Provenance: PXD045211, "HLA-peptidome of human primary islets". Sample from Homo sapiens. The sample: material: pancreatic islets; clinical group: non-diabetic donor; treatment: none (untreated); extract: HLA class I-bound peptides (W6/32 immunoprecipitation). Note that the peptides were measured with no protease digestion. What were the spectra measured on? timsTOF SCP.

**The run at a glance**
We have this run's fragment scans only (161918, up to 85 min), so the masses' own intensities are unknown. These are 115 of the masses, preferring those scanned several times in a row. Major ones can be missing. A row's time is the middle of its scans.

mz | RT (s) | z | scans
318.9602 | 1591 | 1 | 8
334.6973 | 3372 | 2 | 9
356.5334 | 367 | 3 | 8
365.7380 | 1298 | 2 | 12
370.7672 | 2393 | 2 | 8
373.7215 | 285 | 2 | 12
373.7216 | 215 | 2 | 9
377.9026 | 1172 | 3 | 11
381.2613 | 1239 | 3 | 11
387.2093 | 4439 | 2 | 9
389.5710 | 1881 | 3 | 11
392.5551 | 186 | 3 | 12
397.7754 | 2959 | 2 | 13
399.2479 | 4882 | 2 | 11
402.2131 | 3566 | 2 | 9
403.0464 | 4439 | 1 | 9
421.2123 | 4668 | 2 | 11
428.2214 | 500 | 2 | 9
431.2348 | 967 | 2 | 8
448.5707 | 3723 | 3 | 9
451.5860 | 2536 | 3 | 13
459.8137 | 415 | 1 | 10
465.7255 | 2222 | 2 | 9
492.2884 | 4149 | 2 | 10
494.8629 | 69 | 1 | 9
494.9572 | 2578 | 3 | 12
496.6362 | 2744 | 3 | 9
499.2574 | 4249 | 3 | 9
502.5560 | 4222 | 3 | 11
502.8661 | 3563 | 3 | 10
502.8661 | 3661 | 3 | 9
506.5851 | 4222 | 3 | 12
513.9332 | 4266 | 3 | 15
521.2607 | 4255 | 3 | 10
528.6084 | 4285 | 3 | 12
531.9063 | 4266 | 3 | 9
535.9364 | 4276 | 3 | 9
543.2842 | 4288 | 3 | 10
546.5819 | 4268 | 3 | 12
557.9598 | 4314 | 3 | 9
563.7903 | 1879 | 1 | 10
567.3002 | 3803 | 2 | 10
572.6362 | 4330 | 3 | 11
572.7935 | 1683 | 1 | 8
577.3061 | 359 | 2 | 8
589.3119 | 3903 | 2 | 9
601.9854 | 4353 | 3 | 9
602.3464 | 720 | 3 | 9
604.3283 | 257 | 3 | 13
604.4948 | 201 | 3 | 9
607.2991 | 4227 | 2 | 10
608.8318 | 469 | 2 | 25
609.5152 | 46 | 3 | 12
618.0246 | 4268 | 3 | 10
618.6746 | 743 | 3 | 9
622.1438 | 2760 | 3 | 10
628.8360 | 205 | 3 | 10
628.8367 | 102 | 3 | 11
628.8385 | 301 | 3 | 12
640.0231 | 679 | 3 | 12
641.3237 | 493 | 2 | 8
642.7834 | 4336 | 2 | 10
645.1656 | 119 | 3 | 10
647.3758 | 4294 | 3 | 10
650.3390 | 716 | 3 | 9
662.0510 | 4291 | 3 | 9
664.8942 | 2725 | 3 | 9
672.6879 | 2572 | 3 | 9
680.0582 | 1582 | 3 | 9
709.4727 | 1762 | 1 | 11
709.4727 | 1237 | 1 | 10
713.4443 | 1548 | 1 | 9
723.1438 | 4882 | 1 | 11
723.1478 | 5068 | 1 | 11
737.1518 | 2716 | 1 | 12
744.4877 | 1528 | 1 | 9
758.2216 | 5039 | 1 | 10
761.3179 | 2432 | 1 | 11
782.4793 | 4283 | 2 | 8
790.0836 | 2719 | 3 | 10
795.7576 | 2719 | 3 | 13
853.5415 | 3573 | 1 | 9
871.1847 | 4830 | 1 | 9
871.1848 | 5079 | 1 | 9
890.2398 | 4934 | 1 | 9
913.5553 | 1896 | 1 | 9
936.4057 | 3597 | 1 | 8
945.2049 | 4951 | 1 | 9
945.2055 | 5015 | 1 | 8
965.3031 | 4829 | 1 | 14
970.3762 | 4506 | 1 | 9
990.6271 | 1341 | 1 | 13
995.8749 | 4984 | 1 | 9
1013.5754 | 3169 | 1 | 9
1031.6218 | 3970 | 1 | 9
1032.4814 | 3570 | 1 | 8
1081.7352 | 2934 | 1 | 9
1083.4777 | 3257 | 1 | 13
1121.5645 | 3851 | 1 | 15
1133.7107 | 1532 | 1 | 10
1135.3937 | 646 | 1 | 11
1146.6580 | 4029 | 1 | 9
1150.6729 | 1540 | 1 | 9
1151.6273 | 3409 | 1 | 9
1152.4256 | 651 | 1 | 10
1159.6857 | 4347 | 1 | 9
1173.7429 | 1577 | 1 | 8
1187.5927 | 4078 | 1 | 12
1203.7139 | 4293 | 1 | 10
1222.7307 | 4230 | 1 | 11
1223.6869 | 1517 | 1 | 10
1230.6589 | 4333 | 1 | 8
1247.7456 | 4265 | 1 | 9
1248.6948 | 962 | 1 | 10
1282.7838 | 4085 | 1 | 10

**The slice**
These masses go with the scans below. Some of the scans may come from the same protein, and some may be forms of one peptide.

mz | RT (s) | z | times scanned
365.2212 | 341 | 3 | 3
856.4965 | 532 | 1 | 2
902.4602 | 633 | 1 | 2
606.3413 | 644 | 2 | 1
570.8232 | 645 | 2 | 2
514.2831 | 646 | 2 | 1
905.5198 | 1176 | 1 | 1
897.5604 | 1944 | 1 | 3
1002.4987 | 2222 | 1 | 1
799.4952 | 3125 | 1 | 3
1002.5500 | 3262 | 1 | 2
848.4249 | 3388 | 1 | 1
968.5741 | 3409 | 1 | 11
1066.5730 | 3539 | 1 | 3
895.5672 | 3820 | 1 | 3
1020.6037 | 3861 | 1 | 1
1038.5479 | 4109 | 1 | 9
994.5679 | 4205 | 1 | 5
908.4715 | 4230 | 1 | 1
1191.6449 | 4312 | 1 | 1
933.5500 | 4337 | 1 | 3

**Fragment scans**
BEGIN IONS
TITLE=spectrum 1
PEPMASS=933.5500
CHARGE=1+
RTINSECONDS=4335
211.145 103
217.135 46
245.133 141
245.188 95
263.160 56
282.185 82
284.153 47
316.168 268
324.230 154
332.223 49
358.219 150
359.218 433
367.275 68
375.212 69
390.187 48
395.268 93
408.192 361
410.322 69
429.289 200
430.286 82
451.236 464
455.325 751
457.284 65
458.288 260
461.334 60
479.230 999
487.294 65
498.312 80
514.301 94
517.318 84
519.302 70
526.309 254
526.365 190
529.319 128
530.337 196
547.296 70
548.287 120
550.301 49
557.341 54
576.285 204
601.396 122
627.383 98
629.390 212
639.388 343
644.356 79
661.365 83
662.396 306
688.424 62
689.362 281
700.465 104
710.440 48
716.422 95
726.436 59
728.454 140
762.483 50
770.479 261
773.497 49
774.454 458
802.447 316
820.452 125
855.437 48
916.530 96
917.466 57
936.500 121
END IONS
Best match: YPFAPLIL (prob. 99%)
From: Protein unc-50 homolog (UNC50, Q53HI1)
Peak assignments: 245.188 = y2 | 282.185 = internal-APL | 316.168 = internal-PFA | 324.230 = internal-PLI | 395.268 = internal-APLI | 408.192 = b3 | 451.236 = a4 | 455.325 = y4 | 479.230 = b4 | 526.309 = internal-PFAPL | 526.365 = y5 | 548.287 = a5 | 576.285 = b5 | 639.388 = internal-PFAPLI | 661.365 = a6 | 689.362 = b6 | 770.479 = y7 | 774.454 = a7 | 802.447 = b7 | 916.530 = parent-NH3

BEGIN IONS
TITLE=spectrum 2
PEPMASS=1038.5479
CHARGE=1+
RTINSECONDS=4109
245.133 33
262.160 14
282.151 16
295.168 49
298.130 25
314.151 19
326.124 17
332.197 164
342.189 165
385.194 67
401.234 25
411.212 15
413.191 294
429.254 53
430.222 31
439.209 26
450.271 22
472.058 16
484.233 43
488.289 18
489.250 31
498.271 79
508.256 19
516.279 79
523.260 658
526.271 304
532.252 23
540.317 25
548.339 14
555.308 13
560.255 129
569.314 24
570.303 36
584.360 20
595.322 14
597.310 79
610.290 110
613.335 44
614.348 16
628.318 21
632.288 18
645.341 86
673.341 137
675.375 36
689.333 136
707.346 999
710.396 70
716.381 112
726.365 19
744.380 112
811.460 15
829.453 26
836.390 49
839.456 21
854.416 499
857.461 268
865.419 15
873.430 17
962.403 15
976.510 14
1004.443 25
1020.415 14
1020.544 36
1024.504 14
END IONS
Best match: AIFPSPMLY (prob. 99%)
From: Bifunctional 3'-phosphoadenosine 5'-phosphosulfate synthase 2 (PAPSS2, O95340)
Peak assignments: 245.133 = internal-FP | 282.151 = internal-PSP | 295.168 = y2 | 332.197 = b3 | 342.189 = internal-PML | 413.191 = internal-PSPM | 429.254 = b4 | 488.289 = a5 | 498.271 = b5-H2O | 516.279 = b5 | 523.260 = y4 | 526.271 = internal-PSPML | 595.322 = b6-H2O | 610.290 = y5 | 613.335 = b6 | 614.348 = b6 M+1 | 689.333 = y6-H2O | 707.346 = y6 | 716.381 = a7 | 726.365 = b7-H2O | 744.380 = b7 | 836.390 = y7-H2O | 839.456 = b8-H2O | 854.416 = y7 | 857.461 = b8

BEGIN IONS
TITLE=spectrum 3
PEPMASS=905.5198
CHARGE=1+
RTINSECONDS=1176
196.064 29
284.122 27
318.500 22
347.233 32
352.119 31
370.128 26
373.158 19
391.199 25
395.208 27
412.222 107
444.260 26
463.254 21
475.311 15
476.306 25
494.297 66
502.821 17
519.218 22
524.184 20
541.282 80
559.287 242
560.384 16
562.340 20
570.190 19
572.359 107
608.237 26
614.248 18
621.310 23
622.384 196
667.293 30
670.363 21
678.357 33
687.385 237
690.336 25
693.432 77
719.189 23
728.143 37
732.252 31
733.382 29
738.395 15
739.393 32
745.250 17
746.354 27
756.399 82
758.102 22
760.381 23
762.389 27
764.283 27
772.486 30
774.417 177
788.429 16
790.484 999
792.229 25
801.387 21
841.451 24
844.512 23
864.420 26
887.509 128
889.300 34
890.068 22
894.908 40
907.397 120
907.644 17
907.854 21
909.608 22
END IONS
Best match: DPAKFKSI (prob. 99%)
From: Phosphatidylinositol transfer protein alpha isoform (PITPNA, Q00169)
Peak assignments: 284.122 = b3 | 347.233 = y3 | 412.222 = b4 | 444.260 = internal-PAKF | 475.311 = internal-AKFK | 494.297 = y4 | 541.282 = b5-H2O | 559.287 = b5 | 572.359 = internal-PAKFK | 622.384 = y5 | 670.363 = b6-NH3 | 687.385 = b6 | 693.432 = y6 | 756.399 = b7-H2O | 772.486 = y7-H2O | 774.417 = b7 | 790.484 = y7 | 887.509 = parent-H2O

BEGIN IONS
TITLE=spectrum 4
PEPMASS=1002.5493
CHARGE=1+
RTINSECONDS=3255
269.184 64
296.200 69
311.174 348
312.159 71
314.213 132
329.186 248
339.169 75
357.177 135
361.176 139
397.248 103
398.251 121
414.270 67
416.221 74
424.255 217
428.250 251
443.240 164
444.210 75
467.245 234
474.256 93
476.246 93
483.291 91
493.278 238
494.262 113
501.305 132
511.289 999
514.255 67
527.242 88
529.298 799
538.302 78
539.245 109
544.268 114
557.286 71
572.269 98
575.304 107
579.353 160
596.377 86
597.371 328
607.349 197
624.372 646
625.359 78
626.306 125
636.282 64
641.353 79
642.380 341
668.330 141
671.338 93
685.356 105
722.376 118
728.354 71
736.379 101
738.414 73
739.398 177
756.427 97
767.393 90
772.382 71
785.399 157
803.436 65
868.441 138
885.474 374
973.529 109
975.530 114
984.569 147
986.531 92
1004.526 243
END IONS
Best match: SILNTINEV (prob. 99%)
From: Catenin delta-1 (CTNND1, O60716)
Peak assignments: 311.174 = internal-LNT-H2O | 329.186 = internal-LNT | 339.169 = internal-INE-H2O | 357.177 = internal-INE | 361.176 = y3 | 428.250 = b4 | 474.256 = y4 | 501.305 = a5 | 511.289 = b5-H2O | 529.298 = b5 | 575.304 = y5 | 624.372 = b6-H2O | 625.359 = b6-NH3 | 642.380 = b6 | 671.338 = y6-H2O | 738.414 = b7-H2O | 739.398 = b7-NH3 | 756.427 = b7 | 785.399 = y7-NH3 | 868.441 = b8-NH3 | 885.474 = b8

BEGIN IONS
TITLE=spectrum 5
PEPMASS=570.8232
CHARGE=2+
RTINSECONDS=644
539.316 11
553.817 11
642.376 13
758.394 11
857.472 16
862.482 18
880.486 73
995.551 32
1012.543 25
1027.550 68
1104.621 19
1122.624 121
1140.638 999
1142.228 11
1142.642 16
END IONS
Best match: LFTHKMVHK (prob. 90%)
From: Zinc finger Y-chromosomal protein (ZFY, P08048) (or a close relative)
Peak assignments: 642.376 = y5 | 857.472 = b7 | 880.486 = y7 | 1027.550 = y8 | 1140.638 = parent

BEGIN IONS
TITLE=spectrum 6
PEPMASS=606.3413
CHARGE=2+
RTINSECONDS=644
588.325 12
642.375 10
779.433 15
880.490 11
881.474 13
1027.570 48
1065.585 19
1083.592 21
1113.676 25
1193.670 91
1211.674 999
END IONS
Against scan 5, the neutral mass is about 71.04 Da heavier. Recurring here: scan 5's y5, y7 and y8.
Best match: ALFTHKMVHK (prob. 90%)
From: Zinc finger Y-chromosomal protein (ZFY, P08048) (or a close relative)
Peak assignments: 642.375 = y5 | 779.433 = y6 | 880.490 = y7 | 1027.570 = y8 | 1065.585 = b9 | 1211.674 = parent

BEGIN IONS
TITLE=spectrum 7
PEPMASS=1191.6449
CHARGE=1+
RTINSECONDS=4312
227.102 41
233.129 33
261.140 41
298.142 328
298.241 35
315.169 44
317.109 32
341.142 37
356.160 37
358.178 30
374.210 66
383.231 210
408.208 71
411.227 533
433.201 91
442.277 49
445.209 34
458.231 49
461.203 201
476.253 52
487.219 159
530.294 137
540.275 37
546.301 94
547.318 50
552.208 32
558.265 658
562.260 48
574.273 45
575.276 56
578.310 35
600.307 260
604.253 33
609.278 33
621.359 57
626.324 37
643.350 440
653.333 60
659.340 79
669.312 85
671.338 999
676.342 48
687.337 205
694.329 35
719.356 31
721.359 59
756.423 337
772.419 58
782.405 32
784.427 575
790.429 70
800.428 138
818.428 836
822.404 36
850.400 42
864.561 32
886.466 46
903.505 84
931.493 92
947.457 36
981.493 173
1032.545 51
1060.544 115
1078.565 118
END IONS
Best match: LPYPEAIFEL (prob. 50%) or LPYPEAIFEI (prob. 50%)
The sequence fits with Ile and with Leu.
From: NAD-dependent protein deacetylase sirtuin-3, mitochondrial (SIRT3, Q9NTG7) (or a close relative)
Peak assignments for the leading candidate: 227.102 = internal-PE | 261.140 = y2 | 298.142 = internal-PEA | 358.178 = internal-PYP | 374.210 = b3 | 408.208 = y3 | 411.227 = internal-PEAI | 461.203 = internal-YPEA | 487.219 = internal-PYPE | 600.307 = b5 | 643.350 = a6 | 653.333 = b6-H2O | 671.338 = b6 | 687.337 = internal-PEAIFE | 721.359 = y6 | 756.423 = a7 | 784.427 = b7 | 800.428 = y7-H2O | 818.428 = y7 | 903.505 = a8 | 931.493 = b8 | 981.493 = y8 | 1032.545 = a9 | 1060.544 = b9 | 1078.565 = y9

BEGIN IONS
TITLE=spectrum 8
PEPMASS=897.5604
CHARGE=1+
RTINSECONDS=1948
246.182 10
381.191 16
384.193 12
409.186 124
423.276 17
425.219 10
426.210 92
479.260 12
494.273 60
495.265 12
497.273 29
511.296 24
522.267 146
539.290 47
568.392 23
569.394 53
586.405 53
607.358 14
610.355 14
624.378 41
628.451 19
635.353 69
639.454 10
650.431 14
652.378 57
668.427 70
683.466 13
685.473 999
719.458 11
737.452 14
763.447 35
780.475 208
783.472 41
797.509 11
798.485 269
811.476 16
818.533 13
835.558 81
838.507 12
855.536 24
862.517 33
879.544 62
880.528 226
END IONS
Best match: PDGRIIKV (prob. 95%)
From: Actin-related protein 2 (ACTR2, P61160)
Peak assignments: 246.182 = y2 | 409.186 = b4-NH3 | 426.210 = b4 | 511.296 = a5 | 522.267 = b5-NH3 | 539.290 = b5 | 624.378 = a6 | 628.451 = y5 | 635.353 = b6-NH3 | 652.378 = b6 | 685.473 = y6 | 763.447 = b7-NH3 | 780.475 = b7 | 783.472 = y7-NH3 | 879.544 = parent-H2O | 880.528 = parent-NH3

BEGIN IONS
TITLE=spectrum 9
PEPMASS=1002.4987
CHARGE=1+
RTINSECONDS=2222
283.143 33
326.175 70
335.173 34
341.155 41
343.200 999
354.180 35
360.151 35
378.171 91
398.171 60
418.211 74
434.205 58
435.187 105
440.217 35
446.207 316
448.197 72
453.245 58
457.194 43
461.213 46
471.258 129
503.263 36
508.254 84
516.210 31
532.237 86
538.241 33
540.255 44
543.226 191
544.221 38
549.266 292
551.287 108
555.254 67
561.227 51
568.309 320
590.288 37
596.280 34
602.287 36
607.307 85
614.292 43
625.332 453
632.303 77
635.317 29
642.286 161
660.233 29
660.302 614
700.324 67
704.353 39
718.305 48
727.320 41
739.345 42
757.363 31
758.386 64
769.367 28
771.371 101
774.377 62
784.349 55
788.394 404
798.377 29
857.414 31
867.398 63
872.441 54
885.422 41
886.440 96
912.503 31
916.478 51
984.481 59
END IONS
Best match: DVYGPQPQV (prob. 99%)
From: Catenin delta-1 (CTNND1, O60716)
Peak assignments: 283.143 = internal-GPQ | 343.200 = y3 | 354.180 = internal-QPQ | 378.171 = b3 | 435.187 = b4 | 446.207 = internal-YGPQ | 453.245 = y4-H2O | 471.258 = y4 | 532.237 = b5 | 551.287 = y5-NH3 | 568.309 = y5 | 625.332 = y6 | 632.303 = a6 | 642.286 = b6-H2O | 660.302 = b6 | 739.345 = b7-H2O | 757.363 = b7 | 771.371 = y7-NH3 | 788.394 = y7 | 857.414 = a8 | 867.398 = b8-H2O | 885.422 = b8 | 984.481 = parent-H2O

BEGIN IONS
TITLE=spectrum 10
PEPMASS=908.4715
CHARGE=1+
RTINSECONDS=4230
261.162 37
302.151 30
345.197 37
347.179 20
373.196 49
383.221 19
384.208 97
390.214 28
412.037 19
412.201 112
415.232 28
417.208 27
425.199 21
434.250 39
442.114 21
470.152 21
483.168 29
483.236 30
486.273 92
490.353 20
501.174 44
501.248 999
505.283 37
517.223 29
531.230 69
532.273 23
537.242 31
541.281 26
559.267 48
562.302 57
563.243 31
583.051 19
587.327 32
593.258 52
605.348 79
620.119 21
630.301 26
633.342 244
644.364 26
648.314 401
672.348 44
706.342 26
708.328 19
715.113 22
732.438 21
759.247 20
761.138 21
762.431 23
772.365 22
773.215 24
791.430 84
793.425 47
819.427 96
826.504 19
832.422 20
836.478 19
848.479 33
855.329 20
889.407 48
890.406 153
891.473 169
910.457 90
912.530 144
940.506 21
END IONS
Best match: FLFPGAWA (prob. 99%)
From: G-protein coupled receptor family C group 5 member C (GPRC5C, Q9NQ84)
Peak assignments: 261.162 = b2 | 302.151 = internal-FPG | 347.179 = y3 | 412.201 = internal-PGAW | 415.232 = internal-LFPG | 501.248 = y5 | 505.283 = b4 | 562.302 = b5 | 605.348 = a6 | 633.342 = b6 | 648.314 = y6 | 791.430 = a7 | 819.427 = b7

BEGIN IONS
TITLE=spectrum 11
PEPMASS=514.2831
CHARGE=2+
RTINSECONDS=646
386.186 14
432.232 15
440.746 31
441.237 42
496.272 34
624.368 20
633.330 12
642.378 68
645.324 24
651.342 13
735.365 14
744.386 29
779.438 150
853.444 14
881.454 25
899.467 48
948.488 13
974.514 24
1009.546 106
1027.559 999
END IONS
Compared with scan 6, the neutral mass is about 184.12 Da lighter. Shared peaks include that scan's y5 and y6. Shifted by that mass: scan 6's b9 to 881.454 (b7 here).
Best match: FTHKMVHK (prob. 99%)
From: Zinc finger Y-chromosomal protein (ZFY, P08048) (or a close relative)
Peak assignments: 386.186 = b3 | 432.232 = b7-H2O^2+ | 440.746 = y7^2+ | 441.237 = b7^2+ | 496.272 = b4-H2O | 642.378 = y5 | 645.324 = b5 | 744.386 = b6 | 779.438 = y6 | 853.444 = a7 | 881.454 = b7 | 1027.559 = parent

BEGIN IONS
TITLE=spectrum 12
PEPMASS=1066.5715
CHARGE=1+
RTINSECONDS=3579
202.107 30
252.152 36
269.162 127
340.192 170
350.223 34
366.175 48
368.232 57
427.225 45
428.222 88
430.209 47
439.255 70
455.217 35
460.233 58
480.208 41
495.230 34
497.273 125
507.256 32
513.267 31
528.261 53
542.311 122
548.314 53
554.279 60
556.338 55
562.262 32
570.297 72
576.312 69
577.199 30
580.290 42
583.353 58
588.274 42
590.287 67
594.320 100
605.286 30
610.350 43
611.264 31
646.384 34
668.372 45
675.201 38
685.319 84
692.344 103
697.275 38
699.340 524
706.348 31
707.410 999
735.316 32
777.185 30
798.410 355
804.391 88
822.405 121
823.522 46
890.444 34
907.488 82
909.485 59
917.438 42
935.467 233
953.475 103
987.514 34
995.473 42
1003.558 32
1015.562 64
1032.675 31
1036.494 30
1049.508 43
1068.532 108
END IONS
Best match: MLDPLEVHL (prob. 99%)
From: Pre-mRNA-processing-splicing factor 8 (PRPF8, Q6P2Q9)
Peak assignments: 269.162 = y2 | 340.192 = internal-PLE | 350.223 = y3-H2O | 366.175 = internal-EVH | 368.232 = y3 | 439.255 = internal-LDPL | 455.217 = internal-DPLE | 497.273 = y4 | 570.297 = b5 | 576.312 = internal-PLEVH | 699.340 = b6 | 707.410 = y6 | 798.410 = b7 | 935.467 = b8

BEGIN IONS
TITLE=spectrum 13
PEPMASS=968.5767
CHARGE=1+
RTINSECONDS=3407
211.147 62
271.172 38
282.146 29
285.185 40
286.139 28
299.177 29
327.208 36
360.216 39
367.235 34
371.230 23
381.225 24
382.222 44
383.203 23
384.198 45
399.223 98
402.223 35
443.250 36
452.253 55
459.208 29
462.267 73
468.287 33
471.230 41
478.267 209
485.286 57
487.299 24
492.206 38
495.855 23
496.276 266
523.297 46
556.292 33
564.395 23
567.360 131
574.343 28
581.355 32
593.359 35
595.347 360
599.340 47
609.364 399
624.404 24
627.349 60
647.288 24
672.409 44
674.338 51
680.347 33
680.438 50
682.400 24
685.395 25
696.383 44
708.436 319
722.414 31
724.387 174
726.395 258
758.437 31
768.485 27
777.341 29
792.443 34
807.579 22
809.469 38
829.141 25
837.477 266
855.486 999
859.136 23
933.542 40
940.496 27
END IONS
Best match: IPPSTLVEI (prob. 95%)
From: Sterol regulatory element-binding protein 2 (SREBF2, Q12772)
Peak assignments: 211.147 = b2 | 282.146 = internal-PPS | 286.139 = internal-PST | 360.216 = y3 | 399.223 = internal-PSTL | 443.250 = internal-TLVE | 468.287 = a5 | 478.267 = b5-H2O | 496.276 = b5 | 574.343 = y5 | 595.347 = internal-PPSTLV | 609.364 = b6 | 680.438 = a7 | 708.436 = b7 | 758.437 = y7 | 837.477 = b8 | 855.486 = y8

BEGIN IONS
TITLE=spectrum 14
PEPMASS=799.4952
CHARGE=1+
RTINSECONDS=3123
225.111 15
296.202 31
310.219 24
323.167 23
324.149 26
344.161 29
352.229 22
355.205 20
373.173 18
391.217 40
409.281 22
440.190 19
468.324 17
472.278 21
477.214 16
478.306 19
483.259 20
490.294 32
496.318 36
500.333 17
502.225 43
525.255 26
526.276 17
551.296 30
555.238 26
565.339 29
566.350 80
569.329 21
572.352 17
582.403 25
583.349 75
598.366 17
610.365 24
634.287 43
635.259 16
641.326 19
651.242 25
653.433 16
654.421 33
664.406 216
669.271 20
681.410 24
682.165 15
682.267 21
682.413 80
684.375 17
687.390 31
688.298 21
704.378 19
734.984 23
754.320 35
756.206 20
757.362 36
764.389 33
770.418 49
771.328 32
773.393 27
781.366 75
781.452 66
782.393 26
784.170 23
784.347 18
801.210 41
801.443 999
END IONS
Best match: LPVVSSVV (prob. 95%)
From: Zinc finger CCCH domain-containing protein 14 (ZC3H14, Q6PJT7)
Peak assignments: 296.202 = internal-PVV | 310.219 = b3 | 391.217 = y4 | 409.281 = b4 | 468.324 = a5 | 472.278 = y5-H2O | 478.306 = b5-H2O | 490.294 = y5 | 496.318 = b5 | 565.339 = b6-H2O | 569.329 = internal-PVVSSV | 583.349 = b6 | 654.421 = a7 | 664.406 = b7-H2O | 682.413 = b7

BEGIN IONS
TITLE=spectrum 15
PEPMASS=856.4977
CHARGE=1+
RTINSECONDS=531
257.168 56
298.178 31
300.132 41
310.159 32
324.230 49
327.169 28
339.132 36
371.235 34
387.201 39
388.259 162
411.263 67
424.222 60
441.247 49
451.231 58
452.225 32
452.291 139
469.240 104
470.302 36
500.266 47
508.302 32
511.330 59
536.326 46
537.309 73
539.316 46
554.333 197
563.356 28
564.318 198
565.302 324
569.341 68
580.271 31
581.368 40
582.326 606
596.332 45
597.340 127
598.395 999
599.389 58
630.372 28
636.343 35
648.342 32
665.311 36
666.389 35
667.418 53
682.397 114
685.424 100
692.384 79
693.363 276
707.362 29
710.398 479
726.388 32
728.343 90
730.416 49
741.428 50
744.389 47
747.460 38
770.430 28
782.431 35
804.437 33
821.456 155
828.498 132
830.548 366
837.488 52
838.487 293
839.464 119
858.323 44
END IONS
Best match: GNSPLLQK (prob. 90%)
From: Activating signal cointegrator 1 complex subunit 2 (ASCC2, Q9H1I8)
Peak assignments: 298.178 = internal-SPL | 324.230 = internal-PLL | 339.132 = b4-NH3 | 388.259 = y3 | 411.263 = internal-SPLL | 441.247 = a5 | 451.231 = b5-H2O | 452.225 = b5-NH3 | 452.291 = internal-PLLQ | 469.240 = b5 | 554.333 = a6 | 564.318 = b6-H2O | 565.302 = b6-NH3 | 581.368 = y5-NH3 | 582.326 = b6 | 598.395 = y5 | 599.389 = y5 M+1 | 667.418 = y6-H2O | 682.397 = a7 | 685.424 = y6 | 692.384 = b7-H2O | 693.363 = b7-NH3 | 710.398 = b7 | 782.431 = y7-NH3 | 838.487 = parent-H2O | 839.464 = parent-NH3

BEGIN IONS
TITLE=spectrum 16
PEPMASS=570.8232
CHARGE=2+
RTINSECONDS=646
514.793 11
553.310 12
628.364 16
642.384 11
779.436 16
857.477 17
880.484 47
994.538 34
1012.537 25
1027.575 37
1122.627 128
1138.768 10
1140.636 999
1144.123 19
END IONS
The same precursor as scan 5 and at about the same time. Recurring here: scan 5's b7, y5 and y7.
Best match: LFTHKMVHK (prob. 90%)
From: Zinc finger Y-chromosomal protein (ZFY, P08048) (or a close relative)
Peak assignments: 642.384 = y5 | 779.436 = y6 | 857.477 = b7 | 880.484 = y7 | 994.538 = b8 | 1027.575 = y8 | 1140.636 = parent

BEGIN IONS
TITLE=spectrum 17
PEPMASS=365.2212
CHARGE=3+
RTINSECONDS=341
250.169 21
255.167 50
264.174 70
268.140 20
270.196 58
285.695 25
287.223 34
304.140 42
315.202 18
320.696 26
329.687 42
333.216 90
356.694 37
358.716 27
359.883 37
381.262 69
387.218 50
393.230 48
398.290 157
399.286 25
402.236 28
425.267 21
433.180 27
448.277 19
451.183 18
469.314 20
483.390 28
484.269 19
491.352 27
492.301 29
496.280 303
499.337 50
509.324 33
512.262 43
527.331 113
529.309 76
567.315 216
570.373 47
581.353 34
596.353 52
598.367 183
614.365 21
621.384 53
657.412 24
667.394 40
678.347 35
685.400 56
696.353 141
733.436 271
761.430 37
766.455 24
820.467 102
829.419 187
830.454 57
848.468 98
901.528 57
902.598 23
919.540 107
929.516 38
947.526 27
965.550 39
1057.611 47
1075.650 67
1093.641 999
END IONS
Best match: RLKEAYSVK (prob. 99%)
From: Pre-mRNA-processing-splicing factor 8 (PRPF8, Q6P2Q9)
Peak assignments: 255.167 = b4-H2O^2+ | 264.174 = b4^2+ | 270.196 = b2 | 315.202 = y3-H2O | 333.216 = y3 | 381.262 = b3-NH3 | 398.290 = b3 | 399.286 = b3 M+1 | 451.183 = internal-EAYS | 496.280 = y4 | 499.337 = a4 | 509.324 = b4-H2O | 527.331 = b4 | 567.315 = y5 | 570.373 = a5 | 581.353 = b5-NH3 | 598.367 = b5 | 678.347 = y6-H2O | 696.353 = y6 | 733.436 = a6 | 761.430 = b6 | 820.467 = a7 | 830.454 = b7-H2O | 848.468 = b7 | 919.540 = y8-H2O | 929.516 = b8-H2O | 947.526 = b8 | 1093.641 = parent

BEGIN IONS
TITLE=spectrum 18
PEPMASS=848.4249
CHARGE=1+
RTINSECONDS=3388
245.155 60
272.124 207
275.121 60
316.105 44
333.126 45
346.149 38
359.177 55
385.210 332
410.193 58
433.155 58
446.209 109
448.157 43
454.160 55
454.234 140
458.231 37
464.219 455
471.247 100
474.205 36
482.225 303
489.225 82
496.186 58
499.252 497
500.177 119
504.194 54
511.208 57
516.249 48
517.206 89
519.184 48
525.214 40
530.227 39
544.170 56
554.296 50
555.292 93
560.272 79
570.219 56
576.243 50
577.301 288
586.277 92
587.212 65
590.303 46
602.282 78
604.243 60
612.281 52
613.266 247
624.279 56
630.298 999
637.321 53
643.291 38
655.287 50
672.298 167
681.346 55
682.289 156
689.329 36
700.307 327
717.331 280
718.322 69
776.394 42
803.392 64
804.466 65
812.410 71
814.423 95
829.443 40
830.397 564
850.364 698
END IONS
Best match: DGVINMSI (prob. 95%)
From: Bifunctional 3'-phosphoadenosine 5'-phosphosulfate synthase 2 (PAPSS2, O95340)
Peak assignments: 272.124 = b3 | 333.126 = internal-NMS | 359.177 = internal-INM | 385.210 = b4 | 446.209 = y4-H2O | 464.219 = y4 | 482.225 = b5-NH3 | 499.252 = b5 | 560.272 = y5-NH3 | 577.301 = y5 | 612.281 = b6-H2O | 613.266 = b6-NH3 | 630.298 = b6 | 689.329 = a7 | 700.307 = b7-NH3 | 717.331 = b7 | 718.322 = b7 M+1 | 830.397 = parent-H2O

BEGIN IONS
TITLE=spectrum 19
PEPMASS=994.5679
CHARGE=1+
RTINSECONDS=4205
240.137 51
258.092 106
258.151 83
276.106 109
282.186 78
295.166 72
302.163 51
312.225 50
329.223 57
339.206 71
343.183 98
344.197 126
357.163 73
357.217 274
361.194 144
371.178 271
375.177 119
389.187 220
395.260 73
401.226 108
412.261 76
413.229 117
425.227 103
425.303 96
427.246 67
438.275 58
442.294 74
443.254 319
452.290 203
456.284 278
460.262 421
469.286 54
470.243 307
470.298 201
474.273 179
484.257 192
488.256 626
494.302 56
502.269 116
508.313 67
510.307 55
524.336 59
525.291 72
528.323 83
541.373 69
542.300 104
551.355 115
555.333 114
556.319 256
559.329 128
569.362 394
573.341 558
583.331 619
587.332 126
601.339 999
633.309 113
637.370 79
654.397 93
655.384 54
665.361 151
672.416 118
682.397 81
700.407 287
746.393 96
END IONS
Best match: VLMGSLVYL (prob. 95%)
From: E3 ubiquitin-protein transferase RMND5A (RMND5A, Q9H871)
Peak assignments: 258.092 = internal-MGS-H2O | 276.106 = internal-MGS | 295.166 = y2 | 344.197 = b3 | 357.217 = internal-GSLV | 389.187 = internal-LMGS | 401.226 = b4 | 460.262 = a5 | 470.243 = b5-H2O | 488.256 = b5 | 573.341 = a6 | 583.331 = b6-H2O | 601.339 = b6 | 672.416 = a7 | 682.397 = b7-H2O | 700.407 = b7

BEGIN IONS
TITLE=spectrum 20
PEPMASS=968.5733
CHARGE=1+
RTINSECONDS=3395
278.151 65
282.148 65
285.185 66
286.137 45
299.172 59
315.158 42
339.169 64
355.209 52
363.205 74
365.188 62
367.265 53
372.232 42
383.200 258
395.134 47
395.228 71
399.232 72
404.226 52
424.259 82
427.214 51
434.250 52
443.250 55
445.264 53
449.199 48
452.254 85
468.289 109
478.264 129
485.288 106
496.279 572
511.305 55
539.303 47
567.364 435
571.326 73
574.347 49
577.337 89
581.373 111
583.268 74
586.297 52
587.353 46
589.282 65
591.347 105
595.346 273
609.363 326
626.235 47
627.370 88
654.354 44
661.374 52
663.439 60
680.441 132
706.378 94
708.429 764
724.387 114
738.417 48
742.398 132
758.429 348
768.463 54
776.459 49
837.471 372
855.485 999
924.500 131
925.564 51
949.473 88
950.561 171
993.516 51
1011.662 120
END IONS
Same precursor as scan 13 and at about the same time. The peaks in common include scan 13's b5, b6, b7, b8, y5, y7 and y8.
Best match: IPPSTLVEI (prob. 99%)
From: Sterol regulatory element-binding protein 2 (SREBF2, Q12772)
Peak assignments: 282.148 = internal-PPS | 286.137 = internal-PST | 395.228 = b4 | 443.250 = internal-TLVE | 468.289 = a5 | 478.264 = b5-H2O | 496.279 = b5 | 574.347 = y5 | 581.373 = a6 | 591.347 = b6-H2O | 595.346 = internal-PPSTLV | 609.363 = b6 | 661.374 = y6 | 680.441 = a7 | 708.429 = b7 | 758.429 = y7 | 837.471 = b8 | 855.485 = y8 | 950.561 = parent-H2O

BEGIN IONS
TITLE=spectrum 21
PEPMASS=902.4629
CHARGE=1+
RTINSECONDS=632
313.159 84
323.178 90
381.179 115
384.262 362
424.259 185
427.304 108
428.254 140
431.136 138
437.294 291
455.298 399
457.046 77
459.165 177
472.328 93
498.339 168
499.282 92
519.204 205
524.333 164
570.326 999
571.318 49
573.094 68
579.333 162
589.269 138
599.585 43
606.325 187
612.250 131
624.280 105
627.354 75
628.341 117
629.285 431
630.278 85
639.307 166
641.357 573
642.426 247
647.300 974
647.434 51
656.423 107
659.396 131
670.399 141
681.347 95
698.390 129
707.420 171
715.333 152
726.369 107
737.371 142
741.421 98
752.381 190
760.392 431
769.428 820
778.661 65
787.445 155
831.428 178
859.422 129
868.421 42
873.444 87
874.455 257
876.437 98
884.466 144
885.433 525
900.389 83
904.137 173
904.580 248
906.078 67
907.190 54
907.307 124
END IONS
Best match: AALKADAQD (prob. 99%)
From: Small ribosomal subunit protein mS25 (MRPS25, P82663)
Peak assignments: 384.262 = b4 | 427.304 = a5 | 428.254 = internal-LKAD | 431.136 = y4-NH3 | 437.294 = b5-H2O | 455.298 = b5 | 519.204 = y5 | 570.326 = b6 | 629.285 = y6-H2O | 630.278 = y6-NH3 | 641.357 = b7 | 647.300 = y6 | 741.421 = a8 | 752.381 = b8-NH3 | 760.392 = y7 | 769.428 = b8 | 831.428 = y8 | 884.466 = parent-H2O | 885.433 = parent-NH3

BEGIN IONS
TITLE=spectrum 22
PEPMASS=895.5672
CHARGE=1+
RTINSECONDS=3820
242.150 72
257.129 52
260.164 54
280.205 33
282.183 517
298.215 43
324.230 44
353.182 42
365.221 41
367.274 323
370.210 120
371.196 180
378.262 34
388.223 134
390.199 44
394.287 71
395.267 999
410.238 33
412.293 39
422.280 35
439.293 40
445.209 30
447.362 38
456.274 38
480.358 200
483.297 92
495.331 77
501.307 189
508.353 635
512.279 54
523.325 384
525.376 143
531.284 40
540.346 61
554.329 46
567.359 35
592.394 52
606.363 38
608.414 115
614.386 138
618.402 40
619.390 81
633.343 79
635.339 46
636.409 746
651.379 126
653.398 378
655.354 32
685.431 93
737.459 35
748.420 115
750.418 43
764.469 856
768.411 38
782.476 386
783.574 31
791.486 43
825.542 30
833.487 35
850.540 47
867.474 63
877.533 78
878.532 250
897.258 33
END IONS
Best match: LPALLQQL (prob. 50%) or LPALLQQI (prob. 50%)
The sequence fits with Ile and with Leu.
From: UV excision repair protein RAD23 homolog A (RAD23A, P54725) (or a close relative)
Peak assignments for the leading candidate: 242.150 = y2-H2O | 257.129 = internal-QQ | 260.164 = y2 | 282.183 = b3 | 298.215 = internal-ALL | 367.274 = a4 | 370.210 = y3-H2O | 388.223 = y3 | 395.267 = b4 | 480.358 = a5 | 483.297 = y4-H2O | 501.307 = y4 | 508.353 = b5 | 523.325 = internal-PALLQ | 608.414 = a6 | 614.386 = y5 | 618.402 = b6-H2O | 619.390 = b6-NH3 | 636.409 = b6 | 651.379 = internal-PALLQQ | 685.431 = y6 | 764.469 = b7 | 782.476 = y7 | 878.532 = parent-NH3

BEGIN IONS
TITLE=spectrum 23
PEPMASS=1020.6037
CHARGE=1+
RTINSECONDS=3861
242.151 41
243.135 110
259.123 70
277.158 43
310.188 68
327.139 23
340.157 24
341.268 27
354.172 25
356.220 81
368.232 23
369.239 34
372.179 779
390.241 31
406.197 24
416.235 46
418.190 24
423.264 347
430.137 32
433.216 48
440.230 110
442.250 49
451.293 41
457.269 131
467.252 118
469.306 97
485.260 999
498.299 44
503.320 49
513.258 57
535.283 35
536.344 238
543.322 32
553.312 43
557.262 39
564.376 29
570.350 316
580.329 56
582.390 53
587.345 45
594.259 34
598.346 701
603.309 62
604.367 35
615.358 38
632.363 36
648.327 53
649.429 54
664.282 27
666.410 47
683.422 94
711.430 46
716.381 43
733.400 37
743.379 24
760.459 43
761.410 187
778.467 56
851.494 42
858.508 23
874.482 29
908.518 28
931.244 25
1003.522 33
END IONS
Best match: IEELLLYK (prob. 99%)
From: Regulation of nuclear pre-mRNA domain-containing protein 2 (RPRD2, Q5VT52)
Peak assignments: 243.135 = b2 | 277.158 = internal-LY | 356.220 = internal-ELL | 372.179 = b3 | 390.241 = internal-LLY | 423.264 = y3 | 457.269 = a4 | 467.252 = b4-H2O | 469.306 = internal-ELLL | 485.260 = b4 | 503.320 = internal-LLLY | 536.344 = y4 | 570.350 = a5 | 580.329 = b5-H2O | 598.346 = b5 | 649.429 = y5 | 711.430 = b6 | 760.459 = y6-H2O | 778.467 = y6 | 874.482 = b7

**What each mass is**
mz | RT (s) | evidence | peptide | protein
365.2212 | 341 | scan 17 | RLKEAYSVK | PRPF8
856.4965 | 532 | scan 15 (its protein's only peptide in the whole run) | GNSPLLQK | ASCC2 (rests on one peptide)
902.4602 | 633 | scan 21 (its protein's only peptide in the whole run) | AALKADAQD | MRPS25 (rests on one peptide)
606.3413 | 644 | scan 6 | ALFTHKMVHK | ZFY (or a close relative)
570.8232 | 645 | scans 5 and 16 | LFTHKMVHK | ZFY (or a close relative)
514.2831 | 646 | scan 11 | FTHKMVHK | ZFY (or a close relative)
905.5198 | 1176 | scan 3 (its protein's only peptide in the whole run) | DPAKFKSI | PITPNA (rests on one peptide)
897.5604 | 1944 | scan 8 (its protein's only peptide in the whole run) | PDGRIIKV | ACTR2 (rests on one peptide)
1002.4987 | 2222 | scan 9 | DVYGPQPQV | CTNND1
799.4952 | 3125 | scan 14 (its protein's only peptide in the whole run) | LPVVSSVV | ZC3H14 (rests on one peptide)
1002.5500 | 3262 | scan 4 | SILNTINEV | CTNND1
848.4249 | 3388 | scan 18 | DGVINMSI | PAPSS2
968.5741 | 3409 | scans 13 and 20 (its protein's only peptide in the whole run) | IPPSTLVEI | SREBF2 (rests on one peptide)
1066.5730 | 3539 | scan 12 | MLDPLEVHL | PRPF8
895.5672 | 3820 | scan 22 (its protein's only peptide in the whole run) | LPALLQQL (I or L uncertain) | RAD23A (or a close relative) (rests on one peptide)
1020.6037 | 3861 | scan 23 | IEELLLYK | RPRD2
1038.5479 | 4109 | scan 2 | AIFPSPMLY | PAPSS2
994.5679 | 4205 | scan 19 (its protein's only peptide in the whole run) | VLMGSLVYL | RMND5A (rests on one peptide)
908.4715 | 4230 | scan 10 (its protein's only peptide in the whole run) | FLFPGAWA | GPRC5C (rests on one peptide)
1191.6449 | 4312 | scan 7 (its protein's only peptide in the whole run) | LPYPEAIFEL (I or L uncertain) | SIRT3 (or a close relative) (rests on one peptide)
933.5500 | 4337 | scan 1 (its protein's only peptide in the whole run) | YPFAPLIL | UNC50 (rests on one peptide)

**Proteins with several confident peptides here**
- Scans 2 and 18: 2 peptides of Bifunctional 3'-phosphoadenosine 5'-phosphosulfate synthase 2 (PAPSS2, O95340). These scans cover residues 289-296 and 479-487 of its 614 residues.
- Scans 4 and 9: 2 peptides of Catenin delta-1 (CTNND1, O60716). These scans cover residues 255-263 and 777-785 of its 968 residues.
- Scans 5, 6, 11 and 16: 3 peptides of Zinc finger Y-chromosomal protein (ZFY, P08048). These scans cover residues 498-507 of its 801 residues. Each could also come from a close relative.
- Scans 12 and 17: 2 peptides of Pre-mRNA-processing-splicing factor 8 (PRPF8, Q6P2Q9). These scans cover residues 845-853 and 1868-1876 of its 2335 residues.